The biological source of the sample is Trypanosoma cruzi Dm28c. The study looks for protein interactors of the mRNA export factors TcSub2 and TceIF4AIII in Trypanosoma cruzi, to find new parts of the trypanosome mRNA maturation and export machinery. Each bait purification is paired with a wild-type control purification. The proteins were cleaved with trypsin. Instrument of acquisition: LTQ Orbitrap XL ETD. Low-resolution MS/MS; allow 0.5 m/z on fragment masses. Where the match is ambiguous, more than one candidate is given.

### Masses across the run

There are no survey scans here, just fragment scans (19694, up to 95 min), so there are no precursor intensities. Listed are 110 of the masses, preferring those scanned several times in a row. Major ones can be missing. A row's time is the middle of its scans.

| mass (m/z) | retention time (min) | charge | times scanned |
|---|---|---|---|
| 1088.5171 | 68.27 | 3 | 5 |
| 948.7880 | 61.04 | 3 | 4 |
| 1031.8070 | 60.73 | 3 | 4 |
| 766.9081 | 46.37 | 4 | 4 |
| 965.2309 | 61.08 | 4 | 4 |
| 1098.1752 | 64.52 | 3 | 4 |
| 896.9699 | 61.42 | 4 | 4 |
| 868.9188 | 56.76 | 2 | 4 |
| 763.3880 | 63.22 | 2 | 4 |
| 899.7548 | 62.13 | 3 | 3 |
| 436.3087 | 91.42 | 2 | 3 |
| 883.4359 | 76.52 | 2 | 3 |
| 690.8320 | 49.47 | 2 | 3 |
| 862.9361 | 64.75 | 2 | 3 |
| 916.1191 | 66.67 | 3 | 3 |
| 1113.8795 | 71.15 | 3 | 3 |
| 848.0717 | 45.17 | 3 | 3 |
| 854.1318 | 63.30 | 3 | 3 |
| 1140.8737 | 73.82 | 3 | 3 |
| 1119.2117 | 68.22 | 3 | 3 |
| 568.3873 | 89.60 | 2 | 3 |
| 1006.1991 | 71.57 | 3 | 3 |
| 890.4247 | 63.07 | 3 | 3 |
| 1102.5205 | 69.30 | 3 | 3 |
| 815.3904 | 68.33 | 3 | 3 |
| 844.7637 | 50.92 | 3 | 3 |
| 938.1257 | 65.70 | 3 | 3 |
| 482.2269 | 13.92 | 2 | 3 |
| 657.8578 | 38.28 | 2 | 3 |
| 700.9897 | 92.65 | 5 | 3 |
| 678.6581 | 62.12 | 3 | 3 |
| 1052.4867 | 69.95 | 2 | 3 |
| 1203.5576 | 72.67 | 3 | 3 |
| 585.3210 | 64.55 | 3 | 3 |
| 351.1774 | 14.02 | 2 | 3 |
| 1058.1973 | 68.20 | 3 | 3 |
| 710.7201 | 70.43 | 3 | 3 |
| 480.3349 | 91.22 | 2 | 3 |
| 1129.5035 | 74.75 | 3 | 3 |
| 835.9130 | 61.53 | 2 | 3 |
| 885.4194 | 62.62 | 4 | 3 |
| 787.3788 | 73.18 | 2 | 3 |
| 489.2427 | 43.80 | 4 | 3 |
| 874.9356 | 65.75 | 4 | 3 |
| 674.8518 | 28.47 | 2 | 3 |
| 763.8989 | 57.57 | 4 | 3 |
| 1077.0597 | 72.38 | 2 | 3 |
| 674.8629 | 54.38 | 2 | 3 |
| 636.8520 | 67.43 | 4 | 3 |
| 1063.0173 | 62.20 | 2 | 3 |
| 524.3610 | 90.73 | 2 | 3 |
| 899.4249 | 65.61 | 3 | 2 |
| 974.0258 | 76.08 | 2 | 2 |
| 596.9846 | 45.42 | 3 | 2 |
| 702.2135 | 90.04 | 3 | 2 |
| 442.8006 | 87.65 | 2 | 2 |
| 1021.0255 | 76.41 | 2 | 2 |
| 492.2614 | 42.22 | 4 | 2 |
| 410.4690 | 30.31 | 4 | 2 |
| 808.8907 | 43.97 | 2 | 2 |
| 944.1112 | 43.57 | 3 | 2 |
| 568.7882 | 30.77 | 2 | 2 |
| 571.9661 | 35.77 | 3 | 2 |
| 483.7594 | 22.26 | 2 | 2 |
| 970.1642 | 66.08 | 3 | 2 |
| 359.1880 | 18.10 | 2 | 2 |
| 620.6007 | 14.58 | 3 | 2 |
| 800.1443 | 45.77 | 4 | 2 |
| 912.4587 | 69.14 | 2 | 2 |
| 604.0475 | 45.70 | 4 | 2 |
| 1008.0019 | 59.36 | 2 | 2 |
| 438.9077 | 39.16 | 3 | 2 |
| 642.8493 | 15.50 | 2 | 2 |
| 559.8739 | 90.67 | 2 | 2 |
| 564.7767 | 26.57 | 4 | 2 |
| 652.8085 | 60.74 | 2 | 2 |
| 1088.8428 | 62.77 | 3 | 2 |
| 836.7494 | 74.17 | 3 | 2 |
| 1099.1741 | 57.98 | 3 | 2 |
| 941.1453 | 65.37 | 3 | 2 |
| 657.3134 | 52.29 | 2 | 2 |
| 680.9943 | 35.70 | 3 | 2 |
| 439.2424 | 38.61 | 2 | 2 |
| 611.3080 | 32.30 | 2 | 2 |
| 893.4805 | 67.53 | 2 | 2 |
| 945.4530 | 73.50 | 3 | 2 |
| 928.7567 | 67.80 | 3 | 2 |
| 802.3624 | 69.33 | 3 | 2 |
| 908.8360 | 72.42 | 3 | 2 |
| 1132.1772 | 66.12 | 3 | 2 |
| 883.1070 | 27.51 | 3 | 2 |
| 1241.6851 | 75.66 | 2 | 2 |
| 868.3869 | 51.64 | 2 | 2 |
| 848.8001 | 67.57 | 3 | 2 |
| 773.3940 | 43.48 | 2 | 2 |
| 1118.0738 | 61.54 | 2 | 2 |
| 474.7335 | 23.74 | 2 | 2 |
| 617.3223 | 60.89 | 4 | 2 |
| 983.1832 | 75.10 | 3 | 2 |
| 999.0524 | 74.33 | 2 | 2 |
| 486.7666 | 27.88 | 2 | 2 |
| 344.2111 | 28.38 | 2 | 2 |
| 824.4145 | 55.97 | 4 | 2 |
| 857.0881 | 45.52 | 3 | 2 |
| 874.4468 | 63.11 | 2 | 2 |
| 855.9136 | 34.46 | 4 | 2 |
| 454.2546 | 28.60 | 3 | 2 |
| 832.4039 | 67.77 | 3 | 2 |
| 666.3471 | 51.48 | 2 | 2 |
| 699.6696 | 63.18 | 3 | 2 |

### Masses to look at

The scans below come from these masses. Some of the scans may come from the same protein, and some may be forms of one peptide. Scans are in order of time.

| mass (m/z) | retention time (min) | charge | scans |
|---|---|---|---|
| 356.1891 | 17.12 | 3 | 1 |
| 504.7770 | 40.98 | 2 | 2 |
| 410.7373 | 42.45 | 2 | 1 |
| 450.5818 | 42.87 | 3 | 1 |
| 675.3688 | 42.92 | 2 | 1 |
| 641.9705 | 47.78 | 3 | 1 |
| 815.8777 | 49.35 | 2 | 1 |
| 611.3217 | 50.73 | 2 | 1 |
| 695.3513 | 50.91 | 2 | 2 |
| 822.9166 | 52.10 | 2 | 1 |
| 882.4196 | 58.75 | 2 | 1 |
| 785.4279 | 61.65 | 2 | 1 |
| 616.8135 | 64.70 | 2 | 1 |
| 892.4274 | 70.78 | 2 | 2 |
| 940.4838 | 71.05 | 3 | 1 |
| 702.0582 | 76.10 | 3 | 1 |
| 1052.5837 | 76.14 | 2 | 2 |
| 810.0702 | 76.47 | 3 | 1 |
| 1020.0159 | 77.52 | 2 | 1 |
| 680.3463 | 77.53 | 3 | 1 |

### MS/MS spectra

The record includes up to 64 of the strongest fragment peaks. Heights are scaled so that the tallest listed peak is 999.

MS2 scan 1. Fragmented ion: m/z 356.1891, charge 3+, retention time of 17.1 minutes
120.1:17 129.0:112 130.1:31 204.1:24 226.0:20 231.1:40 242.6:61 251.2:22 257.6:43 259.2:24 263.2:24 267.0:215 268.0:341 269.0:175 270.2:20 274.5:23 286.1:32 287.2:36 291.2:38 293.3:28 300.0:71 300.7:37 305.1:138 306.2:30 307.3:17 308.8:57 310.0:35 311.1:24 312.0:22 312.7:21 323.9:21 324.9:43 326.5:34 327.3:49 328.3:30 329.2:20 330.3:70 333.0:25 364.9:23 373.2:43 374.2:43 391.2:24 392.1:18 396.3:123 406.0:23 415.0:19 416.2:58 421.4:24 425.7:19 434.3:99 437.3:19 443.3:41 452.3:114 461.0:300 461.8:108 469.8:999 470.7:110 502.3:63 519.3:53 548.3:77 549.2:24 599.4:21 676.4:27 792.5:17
Best hit: KFDKNETGK, 0.90
Protein: Flagellar calcium-binding protein (FCABP, P07749)
Annotation: 469.8 [y8^2+], 461.0 [b8^2+], 305.1 [y3], 396.3 [y7^2+], 129.0 [y1-18], 434.3 [y4], 548.3 [y5], 519.3 [b4], 676.4 [y6], 204.1 [y2], 549.2 [y5 13C], 391.2 [b3], 120.1 [imm(F)]

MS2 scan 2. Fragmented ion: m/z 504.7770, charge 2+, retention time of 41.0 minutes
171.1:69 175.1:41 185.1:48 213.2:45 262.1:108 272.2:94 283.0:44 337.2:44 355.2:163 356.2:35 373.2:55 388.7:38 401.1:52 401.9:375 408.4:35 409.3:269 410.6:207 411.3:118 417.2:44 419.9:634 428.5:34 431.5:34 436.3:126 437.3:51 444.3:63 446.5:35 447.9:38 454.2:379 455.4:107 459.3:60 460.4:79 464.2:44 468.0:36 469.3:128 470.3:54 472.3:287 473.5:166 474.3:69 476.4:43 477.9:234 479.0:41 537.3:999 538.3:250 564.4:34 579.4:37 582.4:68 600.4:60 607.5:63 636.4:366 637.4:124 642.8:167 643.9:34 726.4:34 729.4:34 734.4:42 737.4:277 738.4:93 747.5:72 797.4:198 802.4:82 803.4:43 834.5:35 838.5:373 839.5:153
Best hit: GITTVQFSR, 0.99
Protein: Enoyl-CoA delta isomerase 1, mitochondrial (TCDM_10529, V5B2L9)
Annotation: 537.3 [y4], 419.9 [y7^2+], 454.2 [b5-18], 838.5 [y7], 636.4 [y5], 472.3 [b5], 737.4 [y6], 409.3 [y3], 538.3 [y4 13C], 355.2 [b4-18], 839.5 [y7 13C], 637.4 [y5 13C], 262.1 [y2], 455.4 [b5-18 13C], 272.2 [b3], 738.4 [y6 13C], 747.5 [b7], 171.1 [b2], 582.4 [b6-18], 444.3 [a5], 600.4 [b6], 373.2 [b4], 175.1 [y1], 356.2 [b4-18 13C], 834.5 [b8], 729.4 [b7-18]

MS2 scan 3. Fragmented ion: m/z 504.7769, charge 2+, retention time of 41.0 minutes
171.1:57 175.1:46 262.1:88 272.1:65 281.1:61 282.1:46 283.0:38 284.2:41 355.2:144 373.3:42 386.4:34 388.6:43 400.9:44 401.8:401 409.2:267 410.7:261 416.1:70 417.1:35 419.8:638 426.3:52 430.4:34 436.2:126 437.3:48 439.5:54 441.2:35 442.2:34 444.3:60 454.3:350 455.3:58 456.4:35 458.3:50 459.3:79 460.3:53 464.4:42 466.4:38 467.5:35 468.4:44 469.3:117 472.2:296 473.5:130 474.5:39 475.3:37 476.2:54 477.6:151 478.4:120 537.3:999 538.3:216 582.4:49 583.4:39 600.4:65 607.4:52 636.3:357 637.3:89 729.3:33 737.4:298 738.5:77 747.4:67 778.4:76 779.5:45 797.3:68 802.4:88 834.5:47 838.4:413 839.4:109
The same precursor as scan 2 and at about the same time. Shared peaks include that scan's y1, y2, y3, y4, y5, y6, y7 and y7^2+.
Best hit: GITTVQFSR, 0.99
Protein: Enoyl-CoA delta isomerase 1, mitochondrial (TCDM_10529, V5B2L9)
Annotation: 537.3 [y4], 419.8 [y7^2+], 838.4 [y7], 636.3 [y5], 454.3 [b5-18], 737.4 [y6], 472.2 [b5], 409.2 [y3], 410.7 [y7-18^2+], 538.3 [y4 13C], 355.2 [b4-18], 839.4 [y7 13C], 637.3 [y5 13C], 262.1 [y2], 738.5 [y6 13C], 747.4 [b7], 600.4 [b6], 272.1 [b3], 455.3 [b5-18 13C], 171.1 [b2], 582.4 [b6-18], 834.5 [b8], 175.1 [y1], 373.3 [b4], 729.3 [b7-18]

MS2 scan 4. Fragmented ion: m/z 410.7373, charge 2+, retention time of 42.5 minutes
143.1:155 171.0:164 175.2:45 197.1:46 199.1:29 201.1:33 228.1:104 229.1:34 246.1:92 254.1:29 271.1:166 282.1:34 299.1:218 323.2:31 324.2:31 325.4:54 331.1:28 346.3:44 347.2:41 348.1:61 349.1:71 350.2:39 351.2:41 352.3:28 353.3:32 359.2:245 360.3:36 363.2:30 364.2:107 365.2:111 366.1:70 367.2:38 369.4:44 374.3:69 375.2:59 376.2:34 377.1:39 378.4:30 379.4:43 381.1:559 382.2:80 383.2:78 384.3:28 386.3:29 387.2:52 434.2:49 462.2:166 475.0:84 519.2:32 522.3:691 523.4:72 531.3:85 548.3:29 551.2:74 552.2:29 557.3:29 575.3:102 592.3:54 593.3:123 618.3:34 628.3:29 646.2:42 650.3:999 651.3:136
Best hit: GLGAYLAR, 0.99
Protein: Enoyl-CoA delta isomerase 1, mitochondrial (TCDM_10529, V5B2L9)
Annotation: 650.3 [y6], 522.3 [y4], 359.2 [y3], 299.1 [b4], 271.1 [a4], 462.2 [b5], 171.0 [b2], 143.1 [a2], 651.3 [y6 13C], 593.3 [y5], 228.1 [b3], 575.3 [b6], 246.1 [y2], 523.4 [y4 13C], 175.2 [y1], 360.3 [y3 13C], 628.3 [b7-18], 557.3 [b6-18]

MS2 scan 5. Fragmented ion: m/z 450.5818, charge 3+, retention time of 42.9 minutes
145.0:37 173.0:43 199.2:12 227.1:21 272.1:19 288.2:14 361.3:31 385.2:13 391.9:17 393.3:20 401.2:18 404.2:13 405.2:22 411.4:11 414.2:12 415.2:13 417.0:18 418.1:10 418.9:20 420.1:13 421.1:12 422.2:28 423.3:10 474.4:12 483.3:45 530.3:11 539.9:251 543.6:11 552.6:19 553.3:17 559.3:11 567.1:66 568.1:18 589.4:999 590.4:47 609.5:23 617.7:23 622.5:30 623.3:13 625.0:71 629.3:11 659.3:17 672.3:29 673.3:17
Best hit: TAVIEDVAEFKK, 0.99
Protein: Uncharacterized protein (C4B63_63g33, A0A2V2V3Z6)
Annotation: 589.4 [y10^2+], 539.9 [y9^2+], 625.0 [y11^2+], 483.3 [y8^2+], 173.0 [b2], 145.0 [a2], 361.3 [y6^2+], 422.2 [y3], 405.2 [y3-17], 423.3 [y3 13C]

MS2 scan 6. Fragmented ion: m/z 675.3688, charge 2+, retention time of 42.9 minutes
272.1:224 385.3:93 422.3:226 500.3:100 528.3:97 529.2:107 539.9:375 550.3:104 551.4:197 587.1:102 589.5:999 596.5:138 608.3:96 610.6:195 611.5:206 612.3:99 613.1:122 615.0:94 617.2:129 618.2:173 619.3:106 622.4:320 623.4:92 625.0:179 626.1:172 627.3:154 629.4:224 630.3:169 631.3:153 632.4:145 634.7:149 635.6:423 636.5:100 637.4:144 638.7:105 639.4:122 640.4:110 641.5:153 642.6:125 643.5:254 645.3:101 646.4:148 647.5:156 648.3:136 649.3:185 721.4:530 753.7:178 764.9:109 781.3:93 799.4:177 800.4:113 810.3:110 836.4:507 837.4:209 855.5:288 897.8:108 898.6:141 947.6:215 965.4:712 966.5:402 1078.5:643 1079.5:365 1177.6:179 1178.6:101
The same neutral mass as scan 5, at another charge and at about the same time. Shared peaks include scan 5's y3, y9^2+, y10^2+ and y11^2+.
Best hit: TAVIEDVAEFKK, 0.99
Protein: Uncharacterized protein (C4B63_63g33, A0A2V2V3Z6)
Annotation: 589.5 [y10^2+], 965.4 [y8], 1078.5 [y9], 721.4 [y6], 836.4 [y7], 966.5 [y8 13C], 539.9 [y9^2+], 1079.5 [y9 13C], 622.4 [y5], 422.3 [y3], 272.1 [b3], 629.4 [b6], 837.4 [y7 13C], 551.4 [y4], 625.0 [y11^2+], 1177.6 [y10], 799.4 [b8], 800.4 [b8 13C], 1178.6 [y10 13C], 385.3 [b4], 623.4 [y5 13C]

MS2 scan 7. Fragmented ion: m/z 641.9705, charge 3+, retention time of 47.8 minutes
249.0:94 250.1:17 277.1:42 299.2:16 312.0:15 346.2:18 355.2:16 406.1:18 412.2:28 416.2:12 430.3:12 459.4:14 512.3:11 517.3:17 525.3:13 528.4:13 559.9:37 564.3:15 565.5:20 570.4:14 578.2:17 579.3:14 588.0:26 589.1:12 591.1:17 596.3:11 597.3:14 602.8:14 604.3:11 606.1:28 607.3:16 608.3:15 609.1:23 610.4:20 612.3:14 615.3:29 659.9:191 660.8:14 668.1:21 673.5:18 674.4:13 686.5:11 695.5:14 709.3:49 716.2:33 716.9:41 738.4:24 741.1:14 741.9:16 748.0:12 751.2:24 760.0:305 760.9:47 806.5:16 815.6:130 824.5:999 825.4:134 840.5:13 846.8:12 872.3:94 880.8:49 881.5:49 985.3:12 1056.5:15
Best hit: YLESLAEYDAEEAKHGV, 0.99
Protein: Uncharacterized protein (C4B63_63g33, A0A2V2V3Z6)
Annotation: 824.5 [y15^2+], 760.0 [y14^2+], 659.9 [y12^2+], 815.6 [y15-18^2+], 249.0 [a2], 872.3 [y16-18^2+ or y16-17^2+], 880.8 [y16^2+], 277.1 [b2], 559.9 [y10^2+], 716.2 [y13^2+], 615.3 [y11-18^2+]

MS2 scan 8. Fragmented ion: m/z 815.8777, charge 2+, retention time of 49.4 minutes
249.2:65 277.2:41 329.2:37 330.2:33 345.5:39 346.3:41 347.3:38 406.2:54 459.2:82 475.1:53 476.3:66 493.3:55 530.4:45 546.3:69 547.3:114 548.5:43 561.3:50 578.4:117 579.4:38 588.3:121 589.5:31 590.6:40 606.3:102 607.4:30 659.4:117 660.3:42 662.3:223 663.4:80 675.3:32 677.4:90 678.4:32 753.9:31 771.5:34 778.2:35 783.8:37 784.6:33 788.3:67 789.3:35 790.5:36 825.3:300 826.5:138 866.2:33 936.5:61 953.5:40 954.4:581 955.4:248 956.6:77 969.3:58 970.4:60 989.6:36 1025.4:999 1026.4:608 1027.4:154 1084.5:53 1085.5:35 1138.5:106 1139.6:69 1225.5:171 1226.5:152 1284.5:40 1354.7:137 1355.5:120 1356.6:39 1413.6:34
Best hit: YLESLAEYDAEEAK, 0.99
Protein: Uncharacterized protein (C4B63_63g33, A0A2V2V3Z6)
Annotation: 1025.4 [y9], 1026.4 [y9 13C], 954.4 [y8], 825.3 [y7], 955.4 [y8 13C], 662.3 [y6], 1225.5 [y11], 1226.5 [y11 13C], 826.5 [y7 13C], 1354.7 [y12], 588.3 [b5-18], 1355.5 [y12 13C], 578.4 [a5], 659.4 [b6-18], 547.3 [y5], 1138.5 [y10], 606.3 [b5], 677.4 [b6], 459.2 [y4-17], 663.4 [y6 13C], 1139.6 [y10 13C], 788.3 [b7-18], 476.3 [y4], 249.2 [a2], 936.5 [y8-18], 969.3 [b8], 493.3 [b4], 406.2 [b3], 1084.5 [b9], 548.5 [y5 13C], 277.2 [b2], 1284.5 [b11], 329.2 [y3-18], 789.3 [b7-18 13C], 1085.5 [b9 13C], 1413.6 [b12], 678.4 [b6 13C], 607.4 [b5 13C]

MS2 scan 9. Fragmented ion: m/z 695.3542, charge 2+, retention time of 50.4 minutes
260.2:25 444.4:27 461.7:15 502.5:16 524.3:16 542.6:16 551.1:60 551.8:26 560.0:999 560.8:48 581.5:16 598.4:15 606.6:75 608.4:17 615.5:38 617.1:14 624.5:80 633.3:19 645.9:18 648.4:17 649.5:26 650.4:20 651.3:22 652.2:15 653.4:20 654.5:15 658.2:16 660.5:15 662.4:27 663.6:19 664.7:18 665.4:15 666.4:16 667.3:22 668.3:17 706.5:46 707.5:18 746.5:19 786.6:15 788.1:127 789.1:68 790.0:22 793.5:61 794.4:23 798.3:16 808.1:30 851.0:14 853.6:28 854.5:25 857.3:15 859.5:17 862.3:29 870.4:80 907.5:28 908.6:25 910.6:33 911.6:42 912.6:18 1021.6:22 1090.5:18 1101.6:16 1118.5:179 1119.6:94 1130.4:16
Best hit: AAEPNNSFDAILK, 0.99
Protein: Uncharacterized protein (C4B63_63g33, A0A2V2V3Z6)
Annotation: 560.0 [y10^2+], 1118.5 [y10], 1119.6 [y10 13C], 624.5 [y11^2+], 793.5 [y7], 706.5 [y6], 907.5 [y8], 444.4 [y4], 260.2 [y2], 794.4 [y7 13C], 667.3 [b7-17], 1021.6 [y9], 707.5 [y6 13C]

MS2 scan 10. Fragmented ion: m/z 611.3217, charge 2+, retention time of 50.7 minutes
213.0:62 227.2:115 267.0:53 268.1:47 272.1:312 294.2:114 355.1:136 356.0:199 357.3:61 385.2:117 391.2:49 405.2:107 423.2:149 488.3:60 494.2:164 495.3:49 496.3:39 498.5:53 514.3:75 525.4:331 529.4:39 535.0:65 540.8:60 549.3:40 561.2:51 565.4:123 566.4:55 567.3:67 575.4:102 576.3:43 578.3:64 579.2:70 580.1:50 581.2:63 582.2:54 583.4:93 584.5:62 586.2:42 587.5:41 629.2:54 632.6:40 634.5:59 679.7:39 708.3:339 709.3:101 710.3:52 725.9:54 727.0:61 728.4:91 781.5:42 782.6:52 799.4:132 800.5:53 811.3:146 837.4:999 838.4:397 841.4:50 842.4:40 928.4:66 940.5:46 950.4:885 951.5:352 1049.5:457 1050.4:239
Compared with scan 6, the neutral mass is about 128.09 Da lighter. Recurring here: that scan's b3, b4, b6 and b8. Shifted by that mass: that scan's y3 to 294.2 (y2 here), y4 to 423.2 (y3 here), y5 to 494.2 (y4 here), y7 to 708.3 (y6 here), y8 to 837.4 (y7 here).
Best hit: TAVIEDVAEFK, 0.99
Protein: Uncharacterized protein (C4B63_63g33, A0A2V2V3Z6)
Annotation: 837.4 [y7], 950.4 [y8], 1049.5 [y9], 838.4 [y7 13C], 951.5 [y8 13C], 708.3 [y6], 525.4 [y9^2+], 272.1 [b3], 1050.4 [y9 13C], 494.2 [y4], 423.2 [y3], 355.1 [y6^2+], 799.4 [b8], 385.2 [b4], 294.2 [y2], 405.2 [y3-18], 575.4 [y5-18], 709.3 [y6 13C], 728.4 [b7], 514.3 [b5], 928.4 [b9], 629.2 [b6], 800.5 [b8 13C], 495.3 [y4 13C]

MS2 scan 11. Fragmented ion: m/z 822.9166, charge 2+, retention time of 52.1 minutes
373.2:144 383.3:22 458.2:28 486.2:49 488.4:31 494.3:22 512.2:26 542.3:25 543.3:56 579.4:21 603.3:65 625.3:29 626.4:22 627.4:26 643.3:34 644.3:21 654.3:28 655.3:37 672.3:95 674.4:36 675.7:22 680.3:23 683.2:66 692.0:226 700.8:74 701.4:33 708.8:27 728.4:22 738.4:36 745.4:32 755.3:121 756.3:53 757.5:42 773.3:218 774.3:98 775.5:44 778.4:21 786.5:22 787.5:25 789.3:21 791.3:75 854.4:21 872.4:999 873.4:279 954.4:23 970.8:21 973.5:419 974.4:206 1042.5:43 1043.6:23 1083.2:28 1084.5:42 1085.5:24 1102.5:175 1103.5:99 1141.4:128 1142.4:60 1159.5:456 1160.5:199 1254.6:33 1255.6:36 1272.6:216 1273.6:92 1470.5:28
Best hit: MLQLGETPTADEALR, 0.99
Protein: Enoyl-CoA delta isomerase 1, mitochondrial (TCDM_10529, V5B2L9)
Annotation: 872.4 [y8], 1159.5 [y11], 973.5 [y9], 873.4 [y8 13C], 692.0 [y13-18^2+], 773.3 [b7], 1272.6 [y12], 974.4 [y9 13C], 1160.5 [y11 13C], 1102.5 [y10], 373.2 [b3], 1141.4 [y11-18], 755.3 [b7-18], 1103.5 [y10 13C], 774.3 [b7 13C], 672.3 [b6], 1273.6 [y12 13C], 700.8 [y13^2+], 603.3 [y5], 543.3 [b5], 486.2 [b4], 1042.5 [b10], 1084.5 [y10-18], 655.3 [b6-17], 674.4 [y6], 1255.6 [y12-17], 1254.6 [y12-18], 745.4 [a7], 488.4 [y4], 1470.5 [b14], 458.2 [a4], 654.3 [b6-18], 1043.6 [b10 13C], 954.4 [b9-17], 854.4 [y8-18]

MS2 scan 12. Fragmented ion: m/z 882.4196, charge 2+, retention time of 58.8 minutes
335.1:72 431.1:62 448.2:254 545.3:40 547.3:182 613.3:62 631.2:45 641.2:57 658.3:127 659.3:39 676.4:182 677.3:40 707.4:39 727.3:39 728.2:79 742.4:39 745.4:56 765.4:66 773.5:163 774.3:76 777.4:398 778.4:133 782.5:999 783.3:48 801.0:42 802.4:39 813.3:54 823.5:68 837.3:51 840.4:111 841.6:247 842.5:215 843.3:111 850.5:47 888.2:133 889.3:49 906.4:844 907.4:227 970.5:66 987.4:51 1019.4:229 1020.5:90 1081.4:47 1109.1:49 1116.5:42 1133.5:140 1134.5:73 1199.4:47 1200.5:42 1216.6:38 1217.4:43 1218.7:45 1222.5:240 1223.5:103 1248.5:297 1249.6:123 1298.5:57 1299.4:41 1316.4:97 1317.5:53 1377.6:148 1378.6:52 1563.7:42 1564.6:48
Best hit: TVWEDNIETEVLC(cam)R, 0.99
Protein: Uncharacterized protein (C4B63_63g33, A0A2V2V3Z6)
Annotation: 782.5 [y12^2+], 906.4 [y7], 777.4 [y6], 1248.5 [y10], 448.2 [y3], 1019.4 [y8], 907.4 [y7 13C], 547.3 [y4], 676.4 [y5], 773.5 [y12-18^2+], 1377.6 [y11], 1133.5 [y9], 778.4 [y6 13C], 658.3 [y5-18], 1249.6 [y10 13C], 840.4 [b7-18], 1020.5 [y8 13C], 728.2 [b6-17], 1134.5 [y9 13C], 335.1 [y2], 970.5 [b8-17], 613.3 [b5-18], 431.1 [y3-17], 1298.5 [b11-18], 745.4 [b6], 1378.6 [y11 13C], 987.4 [b8], 1564.6 [y12 13C], 1199.4 [b10-18], 631.2 [b5], 1217.4 [b10], 1563.7 [y12], 1116.5 [y9-17], 1299.4 [b11-18 13C], 677.3 [y5 13C], 727.3 [b6-18]

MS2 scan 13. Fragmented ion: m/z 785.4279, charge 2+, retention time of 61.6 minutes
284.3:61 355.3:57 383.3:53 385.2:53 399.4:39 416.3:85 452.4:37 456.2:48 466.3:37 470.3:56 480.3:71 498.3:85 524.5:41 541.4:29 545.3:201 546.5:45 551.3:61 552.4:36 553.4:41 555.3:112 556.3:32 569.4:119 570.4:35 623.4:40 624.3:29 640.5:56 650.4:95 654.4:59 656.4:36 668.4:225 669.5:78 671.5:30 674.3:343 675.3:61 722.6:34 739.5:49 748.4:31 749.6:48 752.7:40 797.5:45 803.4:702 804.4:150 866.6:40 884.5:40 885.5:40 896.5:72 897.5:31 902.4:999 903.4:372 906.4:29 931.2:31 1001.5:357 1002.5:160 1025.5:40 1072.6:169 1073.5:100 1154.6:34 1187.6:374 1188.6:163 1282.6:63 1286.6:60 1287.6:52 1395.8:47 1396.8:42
Best hit: IGLVDAVVEEEQLR, 0.99
Protein: Enoyl-CoA delta isomerase 1, mitochondrial (TCDM_10529, V5B2L9)
Annotation: 902.4 [y7], 803.4 [y6], 1187.6 [y10], 903.4 [y7 13C], 1001.5 [y8], 674.3 [y5], 668.4 [b7], 545.3 [y4], 1072.6 [y9], 1188.6 [y10 13C], 1002.5 [y8 13C], 804.4 [y6 13C], 569.4 [b6], 1073.5 [y9 13C], 650.4 [b7-18], 498.3 [b5], 416.3 [y3], 669.5 [b7 13C], 896.5 [b9], 480.3 [b5-18], 1282.6 [b12], 551.3 [b6-18], 284.3 [b3], 675.3 [y5 13C], 1286.6 [y11], 355.3 [a4], 640.5 [a7], 470.3 [a5], 383.3 [b4], 1287.6 [y11 13C], 739.5 [a8], 749.6 [b8-18], 1395.8 [b13], 546.5 [y4 13C], 1396.8 [b13 13C], 1025.5 [b10], 656.4 [y5-18], 570.4 [b6 13C], 1154.6 [b11], 897.5 [b9 13C], 541.4 [a6]

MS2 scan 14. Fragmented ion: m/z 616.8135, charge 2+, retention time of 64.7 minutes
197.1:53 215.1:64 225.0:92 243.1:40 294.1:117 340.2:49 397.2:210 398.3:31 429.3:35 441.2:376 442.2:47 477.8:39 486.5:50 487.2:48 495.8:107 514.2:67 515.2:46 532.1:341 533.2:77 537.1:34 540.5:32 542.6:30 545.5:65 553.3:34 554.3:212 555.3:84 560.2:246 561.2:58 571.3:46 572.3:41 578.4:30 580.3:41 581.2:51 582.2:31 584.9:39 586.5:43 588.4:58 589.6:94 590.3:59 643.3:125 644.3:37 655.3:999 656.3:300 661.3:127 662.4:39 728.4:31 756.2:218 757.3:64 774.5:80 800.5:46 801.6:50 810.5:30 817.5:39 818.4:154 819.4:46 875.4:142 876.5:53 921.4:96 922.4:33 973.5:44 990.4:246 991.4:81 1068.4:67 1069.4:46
Best hit: ELDGYTLFFK, 0.99
Protein: Uncharacterized protein (C4B63_63g33, A0A2V2V3Z6)
Annotation: 655.3 [y5], 441.2 [y3], 656.3 [y5 13C], 560.2 [b5-18], 990.4 [y8], 554.3 [y4], 397.2 [b4-18], 818.4 [y6], 875.4 [y7], 661.3 [b6-18], 294.1 [y2], 495.8 [y8^2+], 921.4 [b8-18], 225.0 [b2-18], 555.3 [y4 13C], 991.4 [y8 13C], 774.5 [b7-18], 1068.4 [b9-18], 215.1 [a2], 561.2 [b5-18 13C], 876.5 [y7 13C], 340.2 [b3-18], 442.2 [y3 13C], 819.4 [y6 13C], 1069.4 [b9-18 13C], 973.5 [y8-17], 243.1 [b2], 662.4 [b6-18 13C], 922.4 [b8-18 13C], 398.3 [b4-18 13C]

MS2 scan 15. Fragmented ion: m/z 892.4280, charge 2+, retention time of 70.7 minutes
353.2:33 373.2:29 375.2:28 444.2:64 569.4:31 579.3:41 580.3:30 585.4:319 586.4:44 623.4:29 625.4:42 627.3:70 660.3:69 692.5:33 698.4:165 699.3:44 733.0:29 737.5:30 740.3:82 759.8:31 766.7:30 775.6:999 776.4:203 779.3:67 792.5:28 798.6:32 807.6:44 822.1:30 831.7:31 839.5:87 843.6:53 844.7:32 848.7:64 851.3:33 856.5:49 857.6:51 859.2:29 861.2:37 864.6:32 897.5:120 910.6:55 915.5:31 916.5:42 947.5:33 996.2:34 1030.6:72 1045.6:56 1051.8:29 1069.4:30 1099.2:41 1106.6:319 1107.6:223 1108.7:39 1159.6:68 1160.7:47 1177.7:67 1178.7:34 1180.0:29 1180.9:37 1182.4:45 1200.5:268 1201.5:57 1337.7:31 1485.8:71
Best hit: SFPDC(cam)APVAFIFGEAR, 0.99
Protein: TPR-repeat-containing chaperone protein DNAJ (TCDM_01195, V5BZY4)
Annotation: 775.6 [y14^2+], 1106.6 [y10], 1107.6 [y10 13C], 839.5 [y7], 660.3 [b6-18], 1159.6 [y11-18], 910.6 [y8], 856.5 [b8-18], 692.5 [y6], 1337.7 [y12], 375.2 [y3]

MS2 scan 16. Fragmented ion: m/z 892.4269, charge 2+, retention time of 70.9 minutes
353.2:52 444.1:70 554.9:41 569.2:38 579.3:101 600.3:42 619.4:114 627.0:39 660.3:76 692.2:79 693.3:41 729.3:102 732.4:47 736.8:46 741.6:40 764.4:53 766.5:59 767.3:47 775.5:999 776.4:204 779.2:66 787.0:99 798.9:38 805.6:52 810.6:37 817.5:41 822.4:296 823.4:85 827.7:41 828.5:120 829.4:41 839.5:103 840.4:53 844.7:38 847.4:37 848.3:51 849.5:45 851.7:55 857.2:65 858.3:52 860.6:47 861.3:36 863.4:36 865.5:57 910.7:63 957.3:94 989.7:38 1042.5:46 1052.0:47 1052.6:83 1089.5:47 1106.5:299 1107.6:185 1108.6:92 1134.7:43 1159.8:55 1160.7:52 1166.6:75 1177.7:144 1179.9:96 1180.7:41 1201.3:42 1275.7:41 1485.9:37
The same precursor as scan 15 and at about the same time. The peaks in common include scan 15's y6, y7, y8 and y10.
Best hit: SFPDC(cam)APVAFIFGEAR, 0.90
Protein: TPR-repeat-containing chaperone protein DNAJ (TCDM_01195, V5BZY4)
Annotation: 775.5 [b7 or y14^2+], 1106.5 [y10], 822.4 [y7-17], 1107.6 [y10 13C], 1177.7 [y11], 839.5 [y7], 579.3 [y5 or a5], 823.4 [y7-17 13C], 692.2 [y6], 660.3 [b6-18], 910.7 [y8], 1159.8 [y11-18], 840.4 [y7 13C], 693.3 [y6 13C]

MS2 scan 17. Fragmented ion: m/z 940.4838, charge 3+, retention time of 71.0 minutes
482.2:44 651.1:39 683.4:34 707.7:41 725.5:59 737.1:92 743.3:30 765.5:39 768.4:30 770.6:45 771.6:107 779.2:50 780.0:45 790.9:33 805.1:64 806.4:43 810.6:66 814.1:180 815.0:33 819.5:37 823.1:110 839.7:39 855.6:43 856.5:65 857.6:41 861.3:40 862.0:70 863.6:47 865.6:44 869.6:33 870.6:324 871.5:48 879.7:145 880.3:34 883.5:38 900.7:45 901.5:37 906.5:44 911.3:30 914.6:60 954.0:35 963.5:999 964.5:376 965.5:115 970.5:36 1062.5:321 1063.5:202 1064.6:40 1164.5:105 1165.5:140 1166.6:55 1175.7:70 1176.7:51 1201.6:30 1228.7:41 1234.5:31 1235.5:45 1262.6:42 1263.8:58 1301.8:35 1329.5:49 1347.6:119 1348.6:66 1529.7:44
Best hit: LYTSDFDKTEFPLSIVPSDSVLFAK, 0.90
Protein: Uncharacterized protein (C4B63_63g33, A0A2V2V3Z6)
Annotation: 963.5 [y9], 964.5 [y9 13C], 870.6 [b15-18^2+], 1062.5 [y10], 1063.5 [y10 13C], 814.1 [b14-18^2+], 879.7 [b15^2+], 1347.6 [b11], 823.1 [b14^2+], 737.1 [y14^2+], 1175.7 [y11], 1348.6 [b11 13C], 810.6 [y15^2+], 1176.7 [y11 13C], 1262.6 [y12], 970.5 [b8], 1301.8 [b23^2+]

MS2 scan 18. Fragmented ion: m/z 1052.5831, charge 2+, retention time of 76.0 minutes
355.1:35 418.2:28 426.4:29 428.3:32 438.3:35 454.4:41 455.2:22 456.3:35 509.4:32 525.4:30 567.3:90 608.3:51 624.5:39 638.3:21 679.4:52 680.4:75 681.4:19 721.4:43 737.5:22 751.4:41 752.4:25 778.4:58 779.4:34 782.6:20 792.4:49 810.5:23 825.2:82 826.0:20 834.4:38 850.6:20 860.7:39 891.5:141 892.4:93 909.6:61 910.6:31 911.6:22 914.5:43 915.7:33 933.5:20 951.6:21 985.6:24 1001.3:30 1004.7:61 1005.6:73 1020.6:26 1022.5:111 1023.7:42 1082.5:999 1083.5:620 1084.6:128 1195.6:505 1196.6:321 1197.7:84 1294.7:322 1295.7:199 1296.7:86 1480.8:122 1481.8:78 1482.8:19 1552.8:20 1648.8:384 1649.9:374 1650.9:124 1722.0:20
Best hit: LGITAPAWVIPAYAYVVGSR, 0.99
Protein: Enoyl-CoA delta isomerase 1, mitochondrial (TCDM_10529, V5B2L9)
Annotation: 1082.5 [y10], 1083.5 [y10 13C], 1195.6 [y11], 1648.8 [y15], 1649.9 [y15 13C], 1294.7 [y12], 1196.6 [y11 13C], 1295.7 [y12 13C], 891.5 [b9-18], 1480.8 [y13], 1022.5 [b10], 892.4 [b9-18 13C], 825.2 [y15^2+], 1481.8 [y13 13C], 680.4 [y6], 1005.6 [b10-17], 1004.7 [b10-18], 909.6 [b9], 792.4 [b8-18], 914.5 [y8], 1023.7 [b10 13C], 751.4 [y7], 456.3 [b5], 438.3 [b5-18], 428.3 [a5], 910.6 [b9 13C], 525.4 [a6], 418.2 [y4], 752.4 [y7 13C], 985.6 [y9], 810.5 [b8], 681.4 [y6 13C]

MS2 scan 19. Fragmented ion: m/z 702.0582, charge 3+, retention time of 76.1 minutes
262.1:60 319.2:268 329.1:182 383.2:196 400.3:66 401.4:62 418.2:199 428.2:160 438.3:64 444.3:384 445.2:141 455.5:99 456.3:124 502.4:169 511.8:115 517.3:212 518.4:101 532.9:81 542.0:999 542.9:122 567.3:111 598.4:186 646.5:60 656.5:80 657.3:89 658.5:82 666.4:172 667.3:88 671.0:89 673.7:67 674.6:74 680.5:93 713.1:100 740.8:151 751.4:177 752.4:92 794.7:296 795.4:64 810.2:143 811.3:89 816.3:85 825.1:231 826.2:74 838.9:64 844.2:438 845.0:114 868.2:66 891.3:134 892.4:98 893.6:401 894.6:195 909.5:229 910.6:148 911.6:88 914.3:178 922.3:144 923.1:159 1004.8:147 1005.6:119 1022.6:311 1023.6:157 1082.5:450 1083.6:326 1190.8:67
The same neutral mass as scan 18, at another charge and at about the same time. Shared peaks include scan 18's b5, b9, b10, y4, y6, y7, y10 and y15^2+.
Best hit: LGITAPAWVIPAYAYVVGSR, 0.99
Protein: Enoyl-CoA delta isomerase 1, mitochondrial (TCDM_10529, V5B2L9)
Annotation: 542.0 [y10^2+], 1082.5 [y10], 844.2 [b16^2+], 893.6 [b17^2+], 1083.6 [y10 13C], 1022.6 [b10], 794.7 [b15^2+], 319.2 [y3], 825.1 [y15^2+], 909.5 [b9], 517.3 [y5], 418.2 [y4], 598.4 [y11^2+], 751.4 [y7], 1023.6 [b10 13C], 740.8 [y13^2+], 910.6 [b9 13C], 922.3 [b18^2+], 456.3 [b5], 511.8 [b10^2+], 713.1 [b14^2+], 680.5 [y6], 752.4 [y7 13C], 532.9 [y10-18^2+], 1190.8 [b12], 400.3 [y4-18], 438.3 [b5-18], 262.1 [y2]

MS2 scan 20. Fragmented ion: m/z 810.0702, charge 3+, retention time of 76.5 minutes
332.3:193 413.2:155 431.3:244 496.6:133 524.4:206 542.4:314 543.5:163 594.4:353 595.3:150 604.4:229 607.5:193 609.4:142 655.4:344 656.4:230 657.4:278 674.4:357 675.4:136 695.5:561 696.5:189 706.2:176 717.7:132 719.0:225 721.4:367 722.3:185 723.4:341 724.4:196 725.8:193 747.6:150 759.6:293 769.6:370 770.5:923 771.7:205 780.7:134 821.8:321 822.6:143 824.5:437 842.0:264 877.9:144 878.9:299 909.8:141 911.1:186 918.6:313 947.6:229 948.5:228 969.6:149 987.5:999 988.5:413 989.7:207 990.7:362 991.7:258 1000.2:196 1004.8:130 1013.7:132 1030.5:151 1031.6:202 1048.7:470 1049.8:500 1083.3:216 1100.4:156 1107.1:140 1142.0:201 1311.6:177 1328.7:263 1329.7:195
Best hit: NGM(ox)LELIPEVSEIYETYVNAK, 0.99
Protein: Uncharacterized protein (C4B63_63g33, A0A2V2V3Z6)
Annotation: 987.5 [y8], 770.5 [b7-17], 695.5 [y6], 824.5 [y7], 988.5 [y8 13C], 721.4 [b13^2+], 674.4 [b6], 594.4 [y5], 821.8 [y14^2+], 1328.7 [b12], 431.3 [y4], 1329.7 [b12 13C], 332.3 [y3], 696.5 [y6 13C], 595.3 [y5 13C], 969.6 [y8-18], 877.9 [y15^2+], 675.4 [b6 13C], 1013.7 [b9]

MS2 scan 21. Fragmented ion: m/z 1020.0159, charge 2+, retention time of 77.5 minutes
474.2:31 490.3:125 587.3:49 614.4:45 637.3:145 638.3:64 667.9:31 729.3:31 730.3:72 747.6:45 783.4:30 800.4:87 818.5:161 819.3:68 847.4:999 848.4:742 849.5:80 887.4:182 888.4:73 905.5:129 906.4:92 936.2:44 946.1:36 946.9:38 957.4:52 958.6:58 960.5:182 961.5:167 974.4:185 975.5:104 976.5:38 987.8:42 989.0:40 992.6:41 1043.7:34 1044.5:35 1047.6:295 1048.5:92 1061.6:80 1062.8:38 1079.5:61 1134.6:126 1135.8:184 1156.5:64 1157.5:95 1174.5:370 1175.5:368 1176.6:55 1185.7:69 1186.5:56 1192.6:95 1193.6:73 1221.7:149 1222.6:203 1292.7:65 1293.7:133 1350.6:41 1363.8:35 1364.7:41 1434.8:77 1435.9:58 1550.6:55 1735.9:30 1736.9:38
Best hit: DFQTIAAASSSLPIFWER, 0.99
Protein: Uncharacterized protein (C4B63_63g33, A0A2V2V3Z6)
Annotation: 847.4 [y6], 1174.5 [b12-18], 1047.6 [y8], 974.4 [b10-18], 960.5 [y7], 887.4 [b9-18], 818.5 [b8], 1221.7 [y10], 637.3 [y4], 905.5 [b9], 1134.6 [y9], 490.3 [y3], 1192.6 [b12], 906.4 [b9 13C], 1048.5 [y8 13C], 800.4 [b8-18], 1061.6 [b11-18], 1434.8 [y13], 1193.6 [b12 13C], 730.3 [b7-17], 819.3 [b8 13C], 1292.7 [y11], 638.3 [y4 13C], 1079.5 [b11], 1435.9 [y13 13C], 587.3 [b5-18], 992.6 [b10], 1736.9 [b16 13C], 1062.8 [b11-18 13C], 1363.8 [y12], 729.3 [b7-18], 474.2 [b4-18], 1735.9 [b16]

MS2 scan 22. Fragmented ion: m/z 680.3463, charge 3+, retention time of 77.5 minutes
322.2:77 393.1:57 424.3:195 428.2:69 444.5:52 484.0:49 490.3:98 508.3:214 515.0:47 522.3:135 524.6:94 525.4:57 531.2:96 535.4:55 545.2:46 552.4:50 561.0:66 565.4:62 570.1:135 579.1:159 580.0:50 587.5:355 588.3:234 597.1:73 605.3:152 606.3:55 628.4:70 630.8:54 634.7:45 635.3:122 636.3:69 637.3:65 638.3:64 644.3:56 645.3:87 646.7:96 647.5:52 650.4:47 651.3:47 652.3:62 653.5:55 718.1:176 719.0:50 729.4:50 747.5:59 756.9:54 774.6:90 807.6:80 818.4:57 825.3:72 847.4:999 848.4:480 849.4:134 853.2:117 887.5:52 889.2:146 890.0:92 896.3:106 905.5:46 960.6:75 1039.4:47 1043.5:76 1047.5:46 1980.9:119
The same neutral mass as scan 21, at another charge and at about the same time. The peaks in common include scan 21's b8, b9, y3, y6, y7 and y8.
Best hit: DFQTIAAASSSLPIFWER, 0.99
Protein: Uncharacterized protein (C4B63_63g33, A0A2V2V3Z6)
Annotation: 847.4 [y6], 848.4 [y6 13C], 587.5 [b12-18^2+ or b5-18], 424.3 [y6^2+], 718.1 [y13^2+], 605.3 [b5], 889.2 [y16^2+], 490.3 [y3], 646.7 [y11^2+], 531.2 [b11-18^2+], 524.6 [y8^2+], 774.6 [y14^2+], 645.3 [b13^2+], 960.6 [y7], 597.1 [b12^2+], 747.5 [b7], 818.4 [b8], 606.3 [b5 13C], 887.5 [b9-18], 729.4 [b7-18], 905.5 [b9], 1047.5 [y8]

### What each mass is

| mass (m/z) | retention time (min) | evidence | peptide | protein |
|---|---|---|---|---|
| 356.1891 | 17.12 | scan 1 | KFDKNETGK | FCABP |
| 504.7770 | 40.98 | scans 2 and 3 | GITTVQFSR | Enoyl-CoA delta isomerase 1, mitochondrial (V5B2L9) |
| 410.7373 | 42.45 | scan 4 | GLGAYLAR | Enoyl-CoA delta isomerase 1, mitochondrial (V5B2L9) |
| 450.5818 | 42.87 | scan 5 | TAVIEDVAEFKK | Uncharacterized protein (A0A2V2V3Z6) |
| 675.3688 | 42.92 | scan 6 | TAVIEDVAEFKK | Uncharacterized protein (A0A2V2V3Z6) |
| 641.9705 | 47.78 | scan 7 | YLESLAEYDAEEAKHGV | Uncharacterized protein (A0A2V2V3Z6) |
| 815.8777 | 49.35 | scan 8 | YLESLAEYDAEEAK | Uncharacterized protein (A0A2V2V3Z6) |
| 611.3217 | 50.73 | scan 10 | TAVIEDVAEFK | Uncharacterized protein (A0A2V2V3Z6) |
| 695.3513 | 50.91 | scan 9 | AAEPNNSFDAILK | Uncharacterized protein (A0A2V2V3Z6) |
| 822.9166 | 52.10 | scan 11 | MLQLGETPTADEALR | Enoyl-CoA delta isomerase 1, mitochondrial (V5B2L9) |
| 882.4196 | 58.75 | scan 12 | TVWEDNIETEVLC(cam)R | Uncharacterized protein (A0A2V2V3Z6) |
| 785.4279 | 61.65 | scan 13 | IGLVDAVVEEEQLR | Enoyl-CoA delta isomerase 1, mitochondrial (V5B2L9) |
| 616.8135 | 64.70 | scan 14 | ELDGYTLFFK | Uncharacterized protein (A0A2V2V3Z6) |
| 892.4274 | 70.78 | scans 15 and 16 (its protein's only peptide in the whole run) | SFPDC(cam)APVAFIFGEAR | TPR-repeat-containing chaperone protein DNAJ (V5BZY4) (rests on one peptide) |
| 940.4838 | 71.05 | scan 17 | LYTSDFDKTEFPLSIVPSDSVLFAK | Uncharacterized protein (A0A2V2V3Z6) |
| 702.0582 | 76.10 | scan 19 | LGITAPAWVIPAYAYVVGSR | Enoyl-CoA delta isomerase 1, mitochondrial (V5B2L9) |
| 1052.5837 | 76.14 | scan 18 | LGITAPAWVIPAYAYVVGSR | Enoyl-CoA delta isomerase 1, mitochondrial (V5B2L9) |
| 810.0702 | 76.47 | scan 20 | NGM(ox)LELIPEVSEIYETYVNAK | Uncharacterized protein (A0A2V2V3Z6) |
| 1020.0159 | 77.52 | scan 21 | DFQTIAAASSSLPIFWER | Uncharacterized protein (A0A2V2V3Z6) |
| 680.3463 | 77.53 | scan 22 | DFQTIAAASSSLPIFWER | Uncharacterized protein (A0A2V2V3Z6) |

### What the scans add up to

- Scans 2, 3, 4, 11, 13, 18 and 19: 5 peptides of Enoyl-CoA delta isomerase 1, mitochondrial (TCDM_10529, V5B2L9). These scans cover residues 134-142, 265-284, 289-317 and 375-382 of its 390 residues.
- Scans 5, 6, 7, 8, 9, 10, 12, 14, 17, 20, 21 and 22: 10 peptides of Uncharacterized protein (C4B63_63g33, A0A2V2V3Z6). These scans cover residues 27-51, 56-98, 113-133, 167-176 and 225-255 of its 255 residues.